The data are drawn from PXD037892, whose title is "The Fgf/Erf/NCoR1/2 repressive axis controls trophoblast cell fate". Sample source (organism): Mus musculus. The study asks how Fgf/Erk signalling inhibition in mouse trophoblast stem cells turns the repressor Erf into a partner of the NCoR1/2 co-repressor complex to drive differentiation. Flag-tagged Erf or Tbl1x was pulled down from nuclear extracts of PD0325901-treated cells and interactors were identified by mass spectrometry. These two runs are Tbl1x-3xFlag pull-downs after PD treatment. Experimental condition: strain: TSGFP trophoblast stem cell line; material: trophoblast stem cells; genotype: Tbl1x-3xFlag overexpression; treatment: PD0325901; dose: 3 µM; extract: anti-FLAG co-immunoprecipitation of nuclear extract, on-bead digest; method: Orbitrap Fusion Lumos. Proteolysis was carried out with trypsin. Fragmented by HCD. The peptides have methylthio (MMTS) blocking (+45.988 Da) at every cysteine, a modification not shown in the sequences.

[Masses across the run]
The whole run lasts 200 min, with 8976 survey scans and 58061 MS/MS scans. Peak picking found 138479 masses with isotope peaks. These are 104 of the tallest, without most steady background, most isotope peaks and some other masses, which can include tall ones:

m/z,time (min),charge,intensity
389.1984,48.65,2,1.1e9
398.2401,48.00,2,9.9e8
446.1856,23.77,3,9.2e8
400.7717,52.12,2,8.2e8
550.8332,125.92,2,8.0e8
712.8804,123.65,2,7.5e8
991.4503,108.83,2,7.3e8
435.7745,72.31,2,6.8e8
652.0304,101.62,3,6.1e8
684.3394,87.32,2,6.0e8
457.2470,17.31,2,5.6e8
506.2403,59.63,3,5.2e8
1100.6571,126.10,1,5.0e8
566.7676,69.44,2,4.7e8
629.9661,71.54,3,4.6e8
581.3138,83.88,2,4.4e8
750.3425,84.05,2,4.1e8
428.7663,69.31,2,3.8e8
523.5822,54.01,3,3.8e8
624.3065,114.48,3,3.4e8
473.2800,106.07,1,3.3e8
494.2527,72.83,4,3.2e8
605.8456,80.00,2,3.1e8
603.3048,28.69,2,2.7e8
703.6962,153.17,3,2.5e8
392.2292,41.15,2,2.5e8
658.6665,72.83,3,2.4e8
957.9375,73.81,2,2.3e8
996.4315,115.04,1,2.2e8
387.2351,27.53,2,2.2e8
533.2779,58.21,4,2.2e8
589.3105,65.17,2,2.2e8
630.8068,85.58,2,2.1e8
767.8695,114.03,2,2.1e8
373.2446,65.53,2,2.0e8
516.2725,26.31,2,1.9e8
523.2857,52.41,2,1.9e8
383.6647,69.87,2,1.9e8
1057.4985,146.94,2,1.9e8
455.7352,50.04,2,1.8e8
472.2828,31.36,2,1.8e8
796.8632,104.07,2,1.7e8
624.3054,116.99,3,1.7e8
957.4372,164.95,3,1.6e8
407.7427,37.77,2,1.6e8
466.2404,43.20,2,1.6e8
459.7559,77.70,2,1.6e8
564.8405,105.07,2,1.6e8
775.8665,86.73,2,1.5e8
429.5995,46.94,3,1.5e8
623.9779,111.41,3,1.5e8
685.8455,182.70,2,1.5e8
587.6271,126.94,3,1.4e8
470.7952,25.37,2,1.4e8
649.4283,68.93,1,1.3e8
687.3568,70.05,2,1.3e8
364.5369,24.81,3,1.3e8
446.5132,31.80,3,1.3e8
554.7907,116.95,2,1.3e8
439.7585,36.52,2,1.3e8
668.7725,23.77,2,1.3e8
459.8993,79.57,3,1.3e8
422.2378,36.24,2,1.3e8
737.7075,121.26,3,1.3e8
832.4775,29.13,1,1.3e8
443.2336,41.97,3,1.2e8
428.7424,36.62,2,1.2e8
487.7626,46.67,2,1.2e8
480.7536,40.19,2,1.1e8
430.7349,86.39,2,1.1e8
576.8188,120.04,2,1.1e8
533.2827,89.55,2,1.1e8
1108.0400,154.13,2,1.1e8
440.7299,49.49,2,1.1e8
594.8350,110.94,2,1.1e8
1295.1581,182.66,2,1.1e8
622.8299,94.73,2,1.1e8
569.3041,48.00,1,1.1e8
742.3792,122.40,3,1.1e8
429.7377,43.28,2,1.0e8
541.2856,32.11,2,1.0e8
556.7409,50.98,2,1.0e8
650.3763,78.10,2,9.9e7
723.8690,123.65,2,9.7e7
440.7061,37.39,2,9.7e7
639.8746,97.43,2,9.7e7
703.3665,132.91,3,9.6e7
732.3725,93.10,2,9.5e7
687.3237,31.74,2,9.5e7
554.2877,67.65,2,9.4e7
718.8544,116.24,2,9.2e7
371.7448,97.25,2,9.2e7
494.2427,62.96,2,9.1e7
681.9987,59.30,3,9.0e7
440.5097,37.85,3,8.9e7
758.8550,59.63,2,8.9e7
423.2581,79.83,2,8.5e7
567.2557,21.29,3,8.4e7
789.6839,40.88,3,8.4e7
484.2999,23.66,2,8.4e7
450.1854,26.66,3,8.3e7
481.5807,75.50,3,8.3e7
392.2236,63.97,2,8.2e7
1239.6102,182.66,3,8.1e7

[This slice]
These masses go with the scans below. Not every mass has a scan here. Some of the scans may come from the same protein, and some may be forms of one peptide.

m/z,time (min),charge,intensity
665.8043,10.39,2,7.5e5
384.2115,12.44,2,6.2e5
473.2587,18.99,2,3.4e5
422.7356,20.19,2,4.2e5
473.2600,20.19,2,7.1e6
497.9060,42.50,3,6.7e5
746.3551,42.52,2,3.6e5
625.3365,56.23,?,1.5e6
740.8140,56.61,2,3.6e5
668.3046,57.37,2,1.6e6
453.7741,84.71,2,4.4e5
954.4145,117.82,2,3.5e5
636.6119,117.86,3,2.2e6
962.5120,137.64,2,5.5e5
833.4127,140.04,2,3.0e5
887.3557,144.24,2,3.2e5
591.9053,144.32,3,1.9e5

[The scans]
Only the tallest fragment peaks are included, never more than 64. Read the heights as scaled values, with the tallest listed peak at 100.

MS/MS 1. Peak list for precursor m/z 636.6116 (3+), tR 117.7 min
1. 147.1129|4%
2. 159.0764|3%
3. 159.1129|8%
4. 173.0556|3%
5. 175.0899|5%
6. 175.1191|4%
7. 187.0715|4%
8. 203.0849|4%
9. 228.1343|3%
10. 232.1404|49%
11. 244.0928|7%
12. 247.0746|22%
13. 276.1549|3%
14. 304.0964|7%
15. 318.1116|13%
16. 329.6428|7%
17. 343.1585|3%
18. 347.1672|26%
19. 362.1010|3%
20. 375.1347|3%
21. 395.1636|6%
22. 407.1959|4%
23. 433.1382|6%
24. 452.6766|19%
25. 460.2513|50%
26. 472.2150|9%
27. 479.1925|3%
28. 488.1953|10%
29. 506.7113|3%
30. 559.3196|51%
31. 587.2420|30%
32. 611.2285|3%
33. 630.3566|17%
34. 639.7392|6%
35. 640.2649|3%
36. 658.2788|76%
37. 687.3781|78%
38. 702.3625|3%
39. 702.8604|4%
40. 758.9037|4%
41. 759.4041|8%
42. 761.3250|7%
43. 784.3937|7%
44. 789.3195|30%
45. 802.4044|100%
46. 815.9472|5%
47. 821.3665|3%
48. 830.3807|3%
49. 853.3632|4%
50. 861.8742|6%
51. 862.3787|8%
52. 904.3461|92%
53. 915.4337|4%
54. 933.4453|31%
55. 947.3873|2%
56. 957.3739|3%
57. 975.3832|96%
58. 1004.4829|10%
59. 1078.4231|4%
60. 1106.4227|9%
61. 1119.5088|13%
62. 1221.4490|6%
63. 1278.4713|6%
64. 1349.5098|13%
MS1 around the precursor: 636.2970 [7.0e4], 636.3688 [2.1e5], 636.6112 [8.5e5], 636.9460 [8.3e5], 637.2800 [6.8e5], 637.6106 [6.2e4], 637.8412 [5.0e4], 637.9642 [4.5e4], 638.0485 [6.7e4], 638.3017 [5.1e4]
Matches:
#1 RDAEDAMDAMDGAVLDGR | 99%
From: Serine/arginine-rich splicing factor 2 (Srsf2, Q62093)
Explained peaks:
802.4044: y8
975.3832: b9
904.3461: b8
687.3781: y7
658.2788: b6
559.3196: y5
460.2513: y4
232.1404: y2
933.4453: y9
789.3195: b7
587.2420: b5
347.1672: y3
247.0746: int MD
452.6766: b8++
630.3566: y6
1349.5098: b13
1119.5088: y11
318.1116: int DAM
488.1953: b9++
1004.4829: y10
1106.4227: b10
472.2150: b4
784.3937: y8-H2O
244.0928: int DGA
304.0964: int MDG
761.3250: a7
329.6428: b6++
395.1636: b7++
433.1382: int DAMD
1278.4713: b12
639.7392: b12++
1221.4490: b11
175.0899: int AM-CO
915.4337: y9-H2O
187.0715: int DA
203.0849: int AM
1078.4231: a10
175.1191: y1
159.0764: int DA-CO
479.1925: b9-H2O++
173.0556: int DG
611.2285: b11++
375.1347: int AMDG
640.2649: b6-H2O
957.3739: b9-H2O
228.1343: int GAV
343.1585: int DGAV
947.3873: a9

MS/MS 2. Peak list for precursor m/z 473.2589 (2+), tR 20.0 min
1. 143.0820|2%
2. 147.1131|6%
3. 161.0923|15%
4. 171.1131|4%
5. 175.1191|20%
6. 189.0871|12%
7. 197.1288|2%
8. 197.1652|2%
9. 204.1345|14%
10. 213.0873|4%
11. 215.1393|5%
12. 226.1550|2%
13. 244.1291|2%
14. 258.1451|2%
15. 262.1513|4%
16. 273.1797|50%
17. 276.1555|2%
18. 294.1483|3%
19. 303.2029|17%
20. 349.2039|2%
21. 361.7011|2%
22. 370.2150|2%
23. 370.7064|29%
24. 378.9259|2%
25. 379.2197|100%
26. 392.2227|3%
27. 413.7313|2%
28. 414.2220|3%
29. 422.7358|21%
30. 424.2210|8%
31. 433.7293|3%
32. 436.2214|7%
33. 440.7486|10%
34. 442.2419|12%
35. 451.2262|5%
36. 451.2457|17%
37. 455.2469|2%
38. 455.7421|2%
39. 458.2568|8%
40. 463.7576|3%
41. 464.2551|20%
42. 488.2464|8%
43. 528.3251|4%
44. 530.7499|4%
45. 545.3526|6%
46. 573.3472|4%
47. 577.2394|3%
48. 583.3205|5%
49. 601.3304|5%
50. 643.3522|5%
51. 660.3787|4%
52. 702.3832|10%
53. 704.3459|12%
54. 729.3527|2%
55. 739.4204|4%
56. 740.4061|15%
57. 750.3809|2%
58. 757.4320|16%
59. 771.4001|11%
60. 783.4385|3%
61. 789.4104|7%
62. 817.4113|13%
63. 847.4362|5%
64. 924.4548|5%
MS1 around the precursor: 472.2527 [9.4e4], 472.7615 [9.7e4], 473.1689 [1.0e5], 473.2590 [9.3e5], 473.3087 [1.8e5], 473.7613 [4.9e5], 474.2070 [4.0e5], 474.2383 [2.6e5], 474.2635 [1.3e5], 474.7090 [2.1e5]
Matches:
#1 TSPDTLRR | 99%
From: Serine/arginine-rich splicing factor 2 (Srsf2, Q62093)
Explained peaks:
379.2197: y6++
273.1797: y4++
370.7064: y6-NH3++
422.7358: y7++
464.2551: p-H2O++
175.1191: y1
757.4320: y6
161.0923: a2
740.4061: y6-NH3
189.0871: b2
771.4001: b7
545.3526: y4
215.1393: int TL
643.3522: y5-NH3
583.3205: int PDTLR
528.3251: y4-NH3
213.0873: int PD
660.3787: y5
739.4204: y6-H2O
414.2220: y7-NH3++
258.1451: a3
413.7313: y7-H2O++
370.2150: y6-H2O++
197.1288: int TL-H2O

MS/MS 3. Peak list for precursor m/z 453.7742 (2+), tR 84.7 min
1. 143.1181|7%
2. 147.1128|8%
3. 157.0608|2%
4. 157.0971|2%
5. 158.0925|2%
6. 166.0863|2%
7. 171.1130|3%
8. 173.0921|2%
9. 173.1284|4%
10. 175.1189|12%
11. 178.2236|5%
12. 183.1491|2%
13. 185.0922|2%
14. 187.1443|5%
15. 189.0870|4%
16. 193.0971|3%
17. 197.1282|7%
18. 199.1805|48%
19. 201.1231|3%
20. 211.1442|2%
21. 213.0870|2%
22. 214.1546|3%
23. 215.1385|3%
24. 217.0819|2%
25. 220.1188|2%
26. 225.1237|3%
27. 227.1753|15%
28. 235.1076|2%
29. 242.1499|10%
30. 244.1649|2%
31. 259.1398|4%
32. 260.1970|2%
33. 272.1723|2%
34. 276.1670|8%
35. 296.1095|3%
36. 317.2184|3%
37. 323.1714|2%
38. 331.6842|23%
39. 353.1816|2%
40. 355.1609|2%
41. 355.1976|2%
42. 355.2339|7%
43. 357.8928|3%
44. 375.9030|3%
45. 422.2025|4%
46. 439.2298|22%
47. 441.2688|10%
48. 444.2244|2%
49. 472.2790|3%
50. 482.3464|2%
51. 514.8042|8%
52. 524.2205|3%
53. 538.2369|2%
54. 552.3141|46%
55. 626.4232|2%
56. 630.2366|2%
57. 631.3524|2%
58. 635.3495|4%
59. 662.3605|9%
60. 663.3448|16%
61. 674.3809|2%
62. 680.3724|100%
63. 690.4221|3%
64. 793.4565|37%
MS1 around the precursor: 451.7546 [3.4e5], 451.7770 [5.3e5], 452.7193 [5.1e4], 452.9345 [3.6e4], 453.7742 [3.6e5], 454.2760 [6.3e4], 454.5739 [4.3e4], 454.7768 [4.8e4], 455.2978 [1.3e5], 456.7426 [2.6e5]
Matches:
#1 ILQLYTR | 99%
From: Cyclin-L2 (Ccnl2, Q9JJA7)
Explained peaks:
680.3724: y5
199.1805: a2
552.3141: y4
793.4565: y6
331.6842: y5-H2O++
439.2298: y3
663.3448: y5-NH3
227.1753: b2
175.1189: y1
242.1499: int LQ
662.3605: y5-H2O
276.1670: y2
355.2339: b3
259.1398: y2-NH3
422.2025: y3-NH3
214.1546: int LQ-CO
158.0925: y1-NH3

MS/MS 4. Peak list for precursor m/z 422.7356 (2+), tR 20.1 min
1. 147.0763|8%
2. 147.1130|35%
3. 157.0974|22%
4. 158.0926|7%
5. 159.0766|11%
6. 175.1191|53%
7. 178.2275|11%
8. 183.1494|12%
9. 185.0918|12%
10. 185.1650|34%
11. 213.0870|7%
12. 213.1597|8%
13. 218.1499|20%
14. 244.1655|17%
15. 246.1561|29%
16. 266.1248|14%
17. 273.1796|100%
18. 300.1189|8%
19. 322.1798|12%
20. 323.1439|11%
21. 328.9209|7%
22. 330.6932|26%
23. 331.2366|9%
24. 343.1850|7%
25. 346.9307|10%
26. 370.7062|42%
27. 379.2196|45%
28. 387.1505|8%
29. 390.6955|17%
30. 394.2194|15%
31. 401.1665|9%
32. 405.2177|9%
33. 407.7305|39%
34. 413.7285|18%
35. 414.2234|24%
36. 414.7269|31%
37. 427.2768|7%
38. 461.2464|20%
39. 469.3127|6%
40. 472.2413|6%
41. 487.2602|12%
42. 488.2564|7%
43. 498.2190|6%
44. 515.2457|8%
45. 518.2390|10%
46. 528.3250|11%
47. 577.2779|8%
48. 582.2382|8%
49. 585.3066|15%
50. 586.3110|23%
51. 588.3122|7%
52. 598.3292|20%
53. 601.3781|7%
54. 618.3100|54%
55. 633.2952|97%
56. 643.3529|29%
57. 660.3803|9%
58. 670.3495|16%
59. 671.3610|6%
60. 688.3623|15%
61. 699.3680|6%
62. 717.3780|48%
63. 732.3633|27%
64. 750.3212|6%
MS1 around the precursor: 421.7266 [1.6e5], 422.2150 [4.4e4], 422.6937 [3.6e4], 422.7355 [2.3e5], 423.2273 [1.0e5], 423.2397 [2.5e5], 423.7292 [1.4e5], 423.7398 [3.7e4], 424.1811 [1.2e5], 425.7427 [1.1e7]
Against scan 2, the neutral mass is about 101.05 Da lighter. The two peak together, so the shorter may have broken off the longer in the ion source. Recurring here: that scan's y1, y4++, y5 and y6++. Shifted by that mass: that scan's b7 to 670.3495 (b6 here).
Matches:
#1 SPDTLRR | 95%
From: Serine/arginine-rich splicing factor 2 (Srsf2, Q62093)
Explained peaks:
273.1796: y4++
175.1191: y1
379.2196: y6++
370.7062: y6-NH3++
643.3529: y5-NH3
330.6932: y5++
414.2234: p-NH3++
157.0974: a2
413.7285: p-H2O++
670.3495: b6
185.0918: b2
322.1798: y5-NH3++
528.3250: y4-NH3
660.3803: y5
401.1665: b4
300.1189: b3
158.0926: y1-NH3
427.2768: y3-NH3

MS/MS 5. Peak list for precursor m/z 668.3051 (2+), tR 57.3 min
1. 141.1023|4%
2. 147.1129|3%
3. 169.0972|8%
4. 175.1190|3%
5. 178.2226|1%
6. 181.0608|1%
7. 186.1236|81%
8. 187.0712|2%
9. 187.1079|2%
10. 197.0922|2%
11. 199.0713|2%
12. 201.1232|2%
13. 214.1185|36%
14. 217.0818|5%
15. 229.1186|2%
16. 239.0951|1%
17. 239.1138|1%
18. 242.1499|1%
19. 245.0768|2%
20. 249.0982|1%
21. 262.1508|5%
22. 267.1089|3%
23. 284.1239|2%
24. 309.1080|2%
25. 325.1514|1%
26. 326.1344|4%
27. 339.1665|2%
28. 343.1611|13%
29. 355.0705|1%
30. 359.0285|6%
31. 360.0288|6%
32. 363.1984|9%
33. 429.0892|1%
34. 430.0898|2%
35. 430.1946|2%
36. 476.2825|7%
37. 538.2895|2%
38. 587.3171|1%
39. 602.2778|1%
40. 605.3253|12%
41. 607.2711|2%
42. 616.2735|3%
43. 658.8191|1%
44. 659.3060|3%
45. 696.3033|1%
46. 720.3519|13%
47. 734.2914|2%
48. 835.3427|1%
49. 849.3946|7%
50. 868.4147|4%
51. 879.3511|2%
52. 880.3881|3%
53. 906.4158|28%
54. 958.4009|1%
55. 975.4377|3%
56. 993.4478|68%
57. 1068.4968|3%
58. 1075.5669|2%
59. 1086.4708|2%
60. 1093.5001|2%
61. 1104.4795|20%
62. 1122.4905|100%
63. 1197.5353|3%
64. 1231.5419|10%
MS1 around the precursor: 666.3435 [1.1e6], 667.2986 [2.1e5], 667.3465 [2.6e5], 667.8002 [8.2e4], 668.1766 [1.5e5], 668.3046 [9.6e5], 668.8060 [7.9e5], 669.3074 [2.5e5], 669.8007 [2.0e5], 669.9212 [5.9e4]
Matches:
#1 NVESGEDELTSR | 99%
From: Serine/threonine-protein phosphatase PGAM5, mitochondrial (Pgam5, Q8BX10)
Explained peaks:
1122.4905: y10
186.1236: a2
993.4478: y9
214.1185: b2
906.4158: y8
1104.4795: y10-H2O
343.1611: b3
720.3519: y6
605.3253: y5
363.1984: y3
849.3946: y7
476.2825: y4
217.0818: int ES
262.1508: y2
326.1344: b3-NH3
975.4377: y9-H2O
175.1190: y1
229.1186: int VE
245.0768: int ED
199.0713: int ES-H2O
201.1232: int VE-CO
197.0922: b2-NH3
187.0712: int GE
430.1946: b4
325.1514: b3-H2O
587.3171: y5-H2O
602.2778: y11-H2O++

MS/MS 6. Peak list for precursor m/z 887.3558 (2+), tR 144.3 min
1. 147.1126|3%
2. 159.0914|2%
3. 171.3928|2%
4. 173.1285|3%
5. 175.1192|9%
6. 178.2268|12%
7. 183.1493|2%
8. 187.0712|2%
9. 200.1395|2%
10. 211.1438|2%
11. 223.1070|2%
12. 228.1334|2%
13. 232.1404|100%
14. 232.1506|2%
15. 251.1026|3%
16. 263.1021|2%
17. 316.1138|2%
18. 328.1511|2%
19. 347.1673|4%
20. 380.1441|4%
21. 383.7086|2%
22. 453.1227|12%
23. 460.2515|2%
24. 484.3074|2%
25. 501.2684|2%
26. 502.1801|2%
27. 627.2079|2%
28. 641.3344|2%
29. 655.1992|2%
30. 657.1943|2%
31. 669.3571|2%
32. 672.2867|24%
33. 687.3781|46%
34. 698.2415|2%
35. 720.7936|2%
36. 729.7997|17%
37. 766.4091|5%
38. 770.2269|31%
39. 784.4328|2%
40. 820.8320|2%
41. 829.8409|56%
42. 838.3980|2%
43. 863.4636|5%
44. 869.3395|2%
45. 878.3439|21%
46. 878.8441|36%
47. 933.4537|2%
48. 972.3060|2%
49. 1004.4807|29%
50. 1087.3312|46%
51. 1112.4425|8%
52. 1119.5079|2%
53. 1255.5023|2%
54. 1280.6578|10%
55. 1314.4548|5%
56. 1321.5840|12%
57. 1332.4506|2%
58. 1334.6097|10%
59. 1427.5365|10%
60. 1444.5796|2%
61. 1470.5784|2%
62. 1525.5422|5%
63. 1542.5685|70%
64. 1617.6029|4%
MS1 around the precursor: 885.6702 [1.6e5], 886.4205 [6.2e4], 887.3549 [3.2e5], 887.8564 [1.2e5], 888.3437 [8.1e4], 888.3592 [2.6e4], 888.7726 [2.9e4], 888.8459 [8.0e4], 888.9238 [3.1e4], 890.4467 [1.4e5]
Against scan 1, the neutral mass is about 134.12 Da lighter. Recurring here: that scan's y1, y2, y3, y4, y7, y9, y10 and y11. Moved by the same mass: scan 1's b5 to 453.1227 (b4 here), b7 to 655.1992 (b6 here), b8 to 770.2269 (b7 here), b10 to 972.3060 (b9 here), b11 to 1087.3312 (b10 here).
Matches:
#1 DAEDAMDAMDGAVLDGR and a sodium ion in place of a proton (+21.982 Da), position not fixed by the fragments | 90%
From: Serine/arginine-rich splicing factor 2 (Srsf2, Q62093)
Explained peaks:
232.1404: y2
1542.5685: b15
829.8409: y16++
687.3781: y7
1087.3312: b10
878.8441: p-NH3++
770.2269: b7
1004.4807: y10
878.3439: p-H2O++
729.7997: y14++
453.1227: b4
1321.5840: y13
1427.5365: b14
175.1192: y1
1314.4548: b13
347.1673: y3
655.1992: b6
972.3060: b9
187.0712: b2
316.1138: b3
820.8320: y16-H2O++
460.2515: y4
933.4537: y9
720.7936: y14-H2O++
1119.5079: y11
228.1334: int GAV
627.2079: a6

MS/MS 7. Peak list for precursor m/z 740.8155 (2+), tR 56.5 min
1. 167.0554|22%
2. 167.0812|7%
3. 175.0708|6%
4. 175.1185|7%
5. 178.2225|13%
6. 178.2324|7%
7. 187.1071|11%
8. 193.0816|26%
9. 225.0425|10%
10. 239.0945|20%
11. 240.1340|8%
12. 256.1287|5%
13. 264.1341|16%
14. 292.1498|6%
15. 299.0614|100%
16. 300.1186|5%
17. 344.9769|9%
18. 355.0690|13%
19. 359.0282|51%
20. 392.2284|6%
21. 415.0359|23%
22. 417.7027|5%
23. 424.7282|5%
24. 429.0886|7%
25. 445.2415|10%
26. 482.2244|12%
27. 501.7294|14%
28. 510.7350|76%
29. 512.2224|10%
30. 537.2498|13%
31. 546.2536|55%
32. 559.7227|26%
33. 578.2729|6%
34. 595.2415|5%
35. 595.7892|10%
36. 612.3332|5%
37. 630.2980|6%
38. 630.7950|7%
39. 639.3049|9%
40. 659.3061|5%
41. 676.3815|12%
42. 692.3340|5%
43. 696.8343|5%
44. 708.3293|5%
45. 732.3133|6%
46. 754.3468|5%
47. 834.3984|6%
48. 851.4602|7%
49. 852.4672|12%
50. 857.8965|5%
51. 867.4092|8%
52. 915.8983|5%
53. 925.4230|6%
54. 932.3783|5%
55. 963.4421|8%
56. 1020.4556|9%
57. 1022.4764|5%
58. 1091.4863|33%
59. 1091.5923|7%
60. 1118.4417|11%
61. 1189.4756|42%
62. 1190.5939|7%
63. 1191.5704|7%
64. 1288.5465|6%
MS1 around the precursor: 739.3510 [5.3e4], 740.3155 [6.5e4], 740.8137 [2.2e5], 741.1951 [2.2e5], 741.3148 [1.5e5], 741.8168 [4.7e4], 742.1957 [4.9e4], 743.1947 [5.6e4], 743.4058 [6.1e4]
Matches:
#1 S[Phospho]PPKSPEEEGAVSS | 95%
From: Serine/arginine-rich splicing factor 2 (Srsf2, Q62093)
Explained peaks:
510.7350: b10-H3PO4++
546.2536: b11-H3PO4++
1189.4756: b11
559.7227: b10++
193.0816: y2
264.1341: b3-H3PO4
482.2244: b9-H3PO4++
187.1071: int VS
1118.4417: b10
595.7892: b12-H3PO4++
639.3049: b13-H3PO4++
1020.4556: b10-H3PO4
963.4421: b9-H3PO4
167.0812: b2-H3PO4
175.0708: y2-H2O
392.2284: b4-H3PO4
292.1498: y3
834.3984: b8-H3PO4
1288.5465: b12
932.3783: b8
595.2415: b11++
417.7027: b8-H3PO4++

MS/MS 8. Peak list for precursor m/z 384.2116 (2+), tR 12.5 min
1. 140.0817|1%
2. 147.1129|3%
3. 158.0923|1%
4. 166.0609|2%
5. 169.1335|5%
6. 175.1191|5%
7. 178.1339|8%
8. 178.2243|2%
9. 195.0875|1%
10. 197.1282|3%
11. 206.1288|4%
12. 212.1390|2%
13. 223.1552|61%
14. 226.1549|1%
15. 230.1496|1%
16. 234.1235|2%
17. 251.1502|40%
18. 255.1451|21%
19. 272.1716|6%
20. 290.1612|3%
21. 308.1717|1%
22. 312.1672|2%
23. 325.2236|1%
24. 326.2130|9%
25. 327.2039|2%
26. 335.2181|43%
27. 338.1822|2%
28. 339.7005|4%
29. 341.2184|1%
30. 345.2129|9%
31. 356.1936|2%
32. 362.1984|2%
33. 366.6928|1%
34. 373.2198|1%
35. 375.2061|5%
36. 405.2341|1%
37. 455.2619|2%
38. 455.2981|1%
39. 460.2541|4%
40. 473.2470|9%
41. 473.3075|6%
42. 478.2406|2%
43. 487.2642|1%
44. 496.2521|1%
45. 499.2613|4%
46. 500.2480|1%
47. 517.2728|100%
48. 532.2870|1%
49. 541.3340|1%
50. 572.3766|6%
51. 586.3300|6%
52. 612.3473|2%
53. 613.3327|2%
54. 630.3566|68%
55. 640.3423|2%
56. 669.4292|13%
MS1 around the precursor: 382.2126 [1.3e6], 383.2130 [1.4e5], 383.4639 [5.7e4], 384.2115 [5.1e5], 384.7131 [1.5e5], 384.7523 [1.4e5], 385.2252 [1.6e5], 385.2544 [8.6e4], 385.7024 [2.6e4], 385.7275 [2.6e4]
Matches:
#1 HLGSTPR | 99%
From: Pre-mRNA-splicing factor ATP-dependent RNA helicase PRP16 (Dhx38, Q80X98)
Explained peaks:
517.2728: y5
630.3566: y6
223.1552: a2
251.1502: b2
255.1451: y2-NH3
272.1716: y2
375.2061: p-H2O++
175.1191: y1
499.2613: y5-H2O
460.2541: y4
290.1612: b3-H2O
478.2406: b5-H2O
612.3473: y6-H2O
356.1936: y3-NH3
613.3327: y6-NH3
158.0923: y1-NH3
496.2521: b5
500.2480: y5-NH3
308.1717: b3
373.2198: y3
Further peaks fit a co-eluting peptide: VPVKPTK/2 at m/z 384.75, with y1 147.1129, b2 197.1282, y3 345.2129, y4 473.3075, y5 572.3766, y6 669.4292

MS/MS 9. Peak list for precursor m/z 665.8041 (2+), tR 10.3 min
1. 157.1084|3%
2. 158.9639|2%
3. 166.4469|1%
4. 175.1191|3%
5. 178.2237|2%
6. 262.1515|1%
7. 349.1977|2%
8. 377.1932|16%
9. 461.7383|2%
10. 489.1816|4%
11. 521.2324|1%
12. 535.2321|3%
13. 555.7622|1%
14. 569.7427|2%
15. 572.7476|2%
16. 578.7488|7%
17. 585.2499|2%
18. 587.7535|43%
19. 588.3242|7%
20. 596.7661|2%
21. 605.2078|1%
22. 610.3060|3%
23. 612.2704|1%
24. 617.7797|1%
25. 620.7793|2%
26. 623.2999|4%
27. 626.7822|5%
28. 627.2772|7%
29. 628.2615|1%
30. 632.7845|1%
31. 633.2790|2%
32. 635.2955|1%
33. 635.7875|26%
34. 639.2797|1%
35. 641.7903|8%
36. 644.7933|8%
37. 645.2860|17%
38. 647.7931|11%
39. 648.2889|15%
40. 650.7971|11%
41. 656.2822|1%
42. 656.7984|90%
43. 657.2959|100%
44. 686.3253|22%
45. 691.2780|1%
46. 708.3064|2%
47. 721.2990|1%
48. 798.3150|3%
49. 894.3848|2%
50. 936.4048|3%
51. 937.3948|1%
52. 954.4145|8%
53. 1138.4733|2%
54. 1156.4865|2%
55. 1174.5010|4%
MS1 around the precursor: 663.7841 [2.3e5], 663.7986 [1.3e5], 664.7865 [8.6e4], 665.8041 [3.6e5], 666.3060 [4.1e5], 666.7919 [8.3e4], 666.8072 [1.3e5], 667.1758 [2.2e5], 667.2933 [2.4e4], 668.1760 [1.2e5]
Matches:
#1 YGRPPDSHHSR with a sodium ion in place of a proton (+21.982 Da) (unlocalised) | 60%
From: Serine/arginine-rich splicing factor 2 (Srsf2, Q62093), if the peptide is right
Explained peaks:
657.2959: p-NH3++
656.7984: p-H2O++
377.1932: b3
954.4145: y8
578.7488: b10++
623.2999: y5
535.2321: b9++
175.1191: y1
157.1084: y1-H2O
936.4048: y8-H2O
708.3064: b6
1156.4865: b10
1138.4733: b10-H2O
349.1977: a3
569.7427: b10-H2O++
937.3948: y8-NH3
555.7622: y9++
262.1515: y2
691.2780: b6-NH3

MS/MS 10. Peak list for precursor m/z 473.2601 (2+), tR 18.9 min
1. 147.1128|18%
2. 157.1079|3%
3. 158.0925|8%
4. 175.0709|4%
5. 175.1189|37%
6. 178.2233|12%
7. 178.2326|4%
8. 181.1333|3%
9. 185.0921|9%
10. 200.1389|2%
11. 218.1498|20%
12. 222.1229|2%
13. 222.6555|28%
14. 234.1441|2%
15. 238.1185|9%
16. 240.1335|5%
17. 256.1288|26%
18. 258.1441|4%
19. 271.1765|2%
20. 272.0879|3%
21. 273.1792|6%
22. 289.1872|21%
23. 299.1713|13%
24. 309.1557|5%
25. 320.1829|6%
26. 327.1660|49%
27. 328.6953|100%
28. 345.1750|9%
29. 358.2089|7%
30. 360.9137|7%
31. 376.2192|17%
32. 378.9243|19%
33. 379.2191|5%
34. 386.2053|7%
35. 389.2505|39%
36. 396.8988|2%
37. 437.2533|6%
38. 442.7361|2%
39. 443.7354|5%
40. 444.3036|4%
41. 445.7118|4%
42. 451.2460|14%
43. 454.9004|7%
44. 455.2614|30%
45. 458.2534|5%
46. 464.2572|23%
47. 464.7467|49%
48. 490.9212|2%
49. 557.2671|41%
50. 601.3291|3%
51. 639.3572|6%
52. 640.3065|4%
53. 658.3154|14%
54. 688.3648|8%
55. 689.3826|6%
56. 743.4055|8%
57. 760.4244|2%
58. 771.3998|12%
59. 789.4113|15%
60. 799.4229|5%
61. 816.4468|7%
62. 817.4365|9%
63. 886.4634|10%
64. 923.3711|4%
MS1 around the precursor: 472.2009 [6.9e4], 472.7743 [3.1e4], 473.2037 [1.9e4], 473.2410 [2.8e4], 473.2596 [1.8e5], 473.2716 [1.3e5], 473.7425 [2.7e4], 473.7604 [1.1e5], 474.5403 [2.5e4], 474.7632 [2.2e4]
Matches:
#1 RTSPDTLR | 99%
From: Serine/arginine-rich splicing factor 2 (Srsf2, Q62093)
Explained peaks:
464.7467: p-NH3++
557.2671: b5
389.2505: y3
175.1189: y1
464.2572: p-H2O++
789.4113: y7
658.3154: b6
771.3998: b7
158.0925: y1-NH3
743.4055: a7
688.3648: y6
386.2053: b7++
640.3065: b6-H2O
157.1079: y1-H2O
601.3291: y5
271.1765: y2-NH3

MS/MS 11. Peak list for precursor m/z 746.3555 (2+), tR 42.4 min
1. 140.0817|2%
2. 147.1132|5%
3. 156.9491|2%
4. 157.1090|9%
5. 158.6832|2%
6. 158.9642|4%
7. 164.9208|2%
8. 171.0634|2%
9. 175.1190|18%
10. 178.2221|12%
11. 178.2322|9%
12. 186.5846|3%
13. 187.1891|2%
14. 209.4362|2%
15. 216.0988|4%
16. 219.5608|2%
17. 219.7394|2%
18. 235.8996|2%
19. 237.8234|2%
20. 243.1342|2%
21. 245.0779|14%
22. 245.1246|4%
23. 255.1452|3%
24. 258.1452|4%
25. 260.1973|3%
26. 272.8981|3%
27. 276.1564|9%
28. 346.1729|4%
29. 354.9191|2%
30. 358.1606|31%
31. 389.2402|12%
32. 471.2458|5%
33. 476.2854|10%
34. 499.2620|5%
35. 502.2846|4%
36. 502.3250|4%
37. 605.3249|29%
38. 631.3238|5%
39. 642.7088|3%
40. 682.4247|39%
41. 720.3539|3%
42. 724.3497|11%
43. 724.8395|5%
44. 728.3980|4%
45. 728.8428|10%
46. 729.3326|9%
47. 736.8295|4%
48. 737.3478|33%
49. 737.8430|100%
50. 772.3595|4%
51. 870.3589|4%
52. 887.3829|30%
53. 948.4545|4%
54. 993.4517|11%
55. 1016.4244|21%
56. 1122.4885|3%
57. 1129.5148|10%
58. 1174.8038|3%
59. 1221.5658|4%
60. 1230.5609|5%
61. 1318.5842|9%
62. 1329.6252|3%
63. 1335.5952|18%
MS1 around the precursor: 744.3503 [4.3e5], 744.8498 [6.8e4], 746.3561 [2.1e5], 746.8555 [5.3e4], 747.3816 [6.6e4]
Against scan 5, this peptide measures about 156.10 Da heavier. The peaks in common include that scan's y1, y4, y5, y6, y9 and y10. Moved by the same mass: that scan's b3 to 499.2620 (b4 here).
Matches:
#1 RNVESGEDELTSR | 99%
From: Serine/threonine-protein phosphatase PGAM5, mitochondrial (Pgam5, Q8BX10)
Explained peaks:
737.8430: p-NH3++
737.3478: p-H2O++
358.1606: int DEL
887.3829: b8
605.3249: y5
1016.4244: b9
175.1190: y1
1335.5952: y12
245.0779: int ED
993.4517: y9
1129.5148: b10
476.2854: y4
157.1090: y1-H2O
1318.5842: y12-NH3
499.2620: b4
1230.5609: b11
245.1246: y2-NH3
1221.5658: y11
346.1729: y3-NH3
870.3589: b8-NH3
772.3595: b7
720.3539: y6
1122.4885: y10
243.1342: int EL

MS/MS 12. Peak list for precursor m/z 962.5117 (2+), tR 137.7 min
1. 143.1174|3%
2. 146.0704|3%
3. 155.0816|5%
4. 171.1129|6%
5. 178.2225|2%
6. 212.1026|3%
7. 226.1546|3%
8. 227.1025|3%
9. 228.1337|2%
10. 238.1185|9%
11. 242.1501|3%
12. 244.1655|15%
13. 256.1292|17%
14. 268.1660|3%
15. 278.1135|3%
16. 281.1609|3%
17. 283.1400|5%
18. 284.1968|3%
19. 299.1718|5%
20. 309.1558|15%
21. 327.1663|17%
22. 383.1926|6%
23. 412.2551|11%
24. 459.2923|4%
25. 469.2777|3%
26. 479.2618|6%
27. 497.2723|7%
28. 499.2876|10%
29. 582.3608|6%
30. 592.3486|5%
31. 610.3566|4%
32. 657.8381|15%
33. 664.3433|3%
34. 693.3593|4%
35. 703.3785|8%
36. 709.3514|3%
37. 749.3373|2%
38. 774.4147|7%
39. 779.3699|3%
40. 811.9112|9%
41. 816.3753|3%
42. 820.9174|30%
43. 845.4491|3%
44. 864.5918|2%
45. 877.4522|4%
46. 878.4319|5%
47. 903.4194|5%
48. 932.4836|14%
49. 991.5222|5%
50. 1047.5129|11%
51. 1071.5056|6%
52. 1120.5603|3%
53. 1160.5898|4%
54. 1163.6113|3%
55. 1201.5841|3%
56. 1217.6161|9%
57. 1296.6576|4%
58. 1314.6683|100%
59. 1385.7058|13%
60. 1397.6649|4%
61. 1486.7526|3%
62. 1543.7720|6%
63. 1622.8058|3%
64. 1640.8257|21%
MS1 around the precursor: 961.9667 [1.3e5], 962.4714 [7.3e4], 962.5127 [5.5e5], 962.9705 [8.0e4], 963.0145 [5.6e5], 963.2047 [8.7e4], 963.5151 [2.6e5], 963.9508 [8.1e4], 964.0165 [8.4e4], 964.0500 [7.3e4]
Matches:
#1 GLLPGTAPGLDSAAGFSPAPK | 99%
From: Cyclin-L2 (Ccnl2, Q9JJA7)
Explained peaks:
1314.6683: y14
820.9174: y18++
1640.8257: y18
327.1663: int PGTA
256.1292: int PGT
244.1655: y2
657.8381: y14++
932.4836: y10
1385.7058: y15
1047.5129: y11
412.2551: y4
499.2876: y5
238.1185: int PGT-H2O
1217.6161: y13
811.9112: y18-H2O++
703.3785: y7
774.4147: y8
383.1926: int PGLD
582.3608: a7
171.1129: b2
1543.7720: y17
592.3486: b7-H2O
155.0816: int PG
610.3566: b7
1160.5898: y12
877.4522: y19++
1296.6576: y14-H2O
693.3593: y15++
284.1968: b3
845.4491: y9
1486.7526: y16
268.1660: int LPG
226.1546: y2-H2O
1622.8058: y18-H2O
143.1174: a2

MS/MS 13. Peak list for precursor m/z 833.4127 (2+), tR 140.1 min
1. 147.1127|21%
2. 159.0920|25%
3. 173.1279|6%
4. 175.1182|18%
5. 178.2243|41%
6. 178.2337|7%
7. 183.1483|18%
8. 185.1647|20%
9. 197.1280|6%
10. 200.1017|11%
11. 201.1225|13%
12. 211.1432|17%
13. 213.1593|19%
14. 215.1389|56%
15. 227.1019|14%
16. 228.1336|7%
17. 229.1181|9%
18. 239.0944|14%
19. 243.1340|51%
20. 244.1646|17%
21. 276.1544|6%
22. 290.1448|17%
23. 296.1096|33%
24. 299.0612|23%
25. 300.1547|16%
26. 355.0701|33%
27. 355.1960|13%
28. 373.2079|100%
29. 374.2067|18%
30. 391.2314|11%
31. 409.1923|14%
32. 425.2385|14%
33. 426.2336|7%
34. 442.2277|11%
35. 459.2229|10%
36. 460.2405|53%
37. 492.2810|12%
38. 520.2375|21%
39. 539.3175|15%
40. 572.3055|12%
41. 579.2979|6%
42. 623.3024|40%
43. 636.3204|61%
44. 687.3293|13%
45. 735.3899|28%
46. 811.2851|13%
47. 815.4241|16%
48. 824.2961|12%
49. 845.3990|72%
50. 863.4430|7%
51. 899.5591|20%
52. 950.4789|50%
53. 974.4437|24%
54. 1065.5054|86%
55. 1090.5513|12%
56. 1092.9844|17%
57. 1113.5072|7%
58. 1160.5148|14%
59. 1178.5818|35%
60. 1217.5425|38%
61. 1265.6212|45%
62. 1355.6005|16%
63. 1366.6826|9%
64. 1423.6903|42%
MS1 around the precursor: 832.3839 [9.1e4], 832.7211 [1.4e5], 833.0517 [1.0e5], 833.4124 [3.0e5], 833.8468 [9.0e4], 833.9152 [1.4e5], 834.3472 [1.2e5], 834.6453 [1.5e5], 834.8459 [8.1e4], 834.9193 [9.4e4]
Matches:
#1 LEGTSLDSQVGGLICK | 99%
From: Pre-mRNA-splicing factor ATP-dependent RNA helicase PRP16 (Dhx38, Q80X98)
Explained peaks:
1065.5054: y10
636.3204: y6
215.1389: a2
243.1340: b2
950.4789: y9
1265.6212: y12
1423.6903: y14
1178.5818: y11
296.1096: y2
735.3899: y7
147.1127: y1
300.1547: b3
409.1923: y3
228.1336: int GGL
863.4430: y8
579.2979: y5
Further peaks fit a co-eluting peptide: CTAQGWEPEVPCVR/2 at m/z 833.85, with y1 175.1182, y4 520.2375, y7 845.3990, y8 974.4437, y9 1160.5148, y10 1217.5425

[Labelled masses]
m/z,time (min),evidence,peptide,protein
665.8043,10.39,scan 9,YGRPPDSHHSR with a sodium ion in place of a proton (+21.982 Da) (unlocalised) (uncertain),"Srsf2, if the peptide is right"
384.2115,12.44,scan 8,HLGSTPR,Dhx38
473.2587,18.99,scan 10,RTSPDTLR,Srsf2
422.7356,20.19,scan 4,SPDTLRR,Srsf2
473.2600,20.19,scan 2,TSPDTLRR,Srsf2
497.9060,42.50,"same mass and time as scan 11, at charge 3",RNVESGEDELTSR,Pgam5
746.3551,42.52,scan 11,RNVESGEDELTSR,Pgam5
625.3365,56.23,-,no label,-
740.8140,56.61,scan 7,S[Phospho]PPKSPEEEGAVSS,Srsf2
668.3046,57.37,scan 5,NVESGEDELTSR,Pgam5
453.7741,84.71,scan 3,ILQLYTR,Ccnl2
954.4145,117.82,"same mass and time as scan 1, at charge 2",RDAEDAMDAMDGAVLDGR,Srsf2
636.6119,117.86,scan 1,RDAEDAMDAMDGAVLDGR,Srsf2
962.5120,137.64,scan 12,GLLPGTAPGLDSAAGFSPAPK,Ccnl2
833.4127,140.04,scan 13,LEGTSLDSQVGGLICK,Dhx38
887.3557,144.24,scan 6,"DAEDAMDAMDGAVLDGR, carrying a sodium ion in place of a proton (+21.982 Da) at an undetermined site",Srsf2
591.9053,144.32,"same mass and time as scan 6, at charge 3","DAEDAMDAMDGAVLDGR, carrying a sodium ion in place of a proton (+21.982 Da) at an undetermined site",Srsf2

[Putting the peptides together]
- Scans 1, 2, 4, 6, 7 and 10: 6 peptides of Serine/arginine-rich splicing factor 2 (Srsf2, Q62093). These scans cover residues 24-32, 66-83 and 208-221 of its 221 residues. Scan 9 may belong here too.
- Scans 3 and 12: 2 peptides of Cyclin-L2 (Ccnl2, Q9JJA7). These scans cover residues 278-284 and 312-332 of its 518 residues.
- Scans 5 and 11: 2 peptides of Serine/threonine-protein phosphatase PGAM5, mitochondrial (Pgam5, Q8BX10). These scans cover residues 75-87 of its 288 residues.
- Scans 8 and 13: 2 peptides of Pre-mRNA-splicing factor ATP-dependent RNA helicase PRP16 (Dhx38, Q80X98). These scans cover residues 13-28 and 284-290 of its 1228 residues.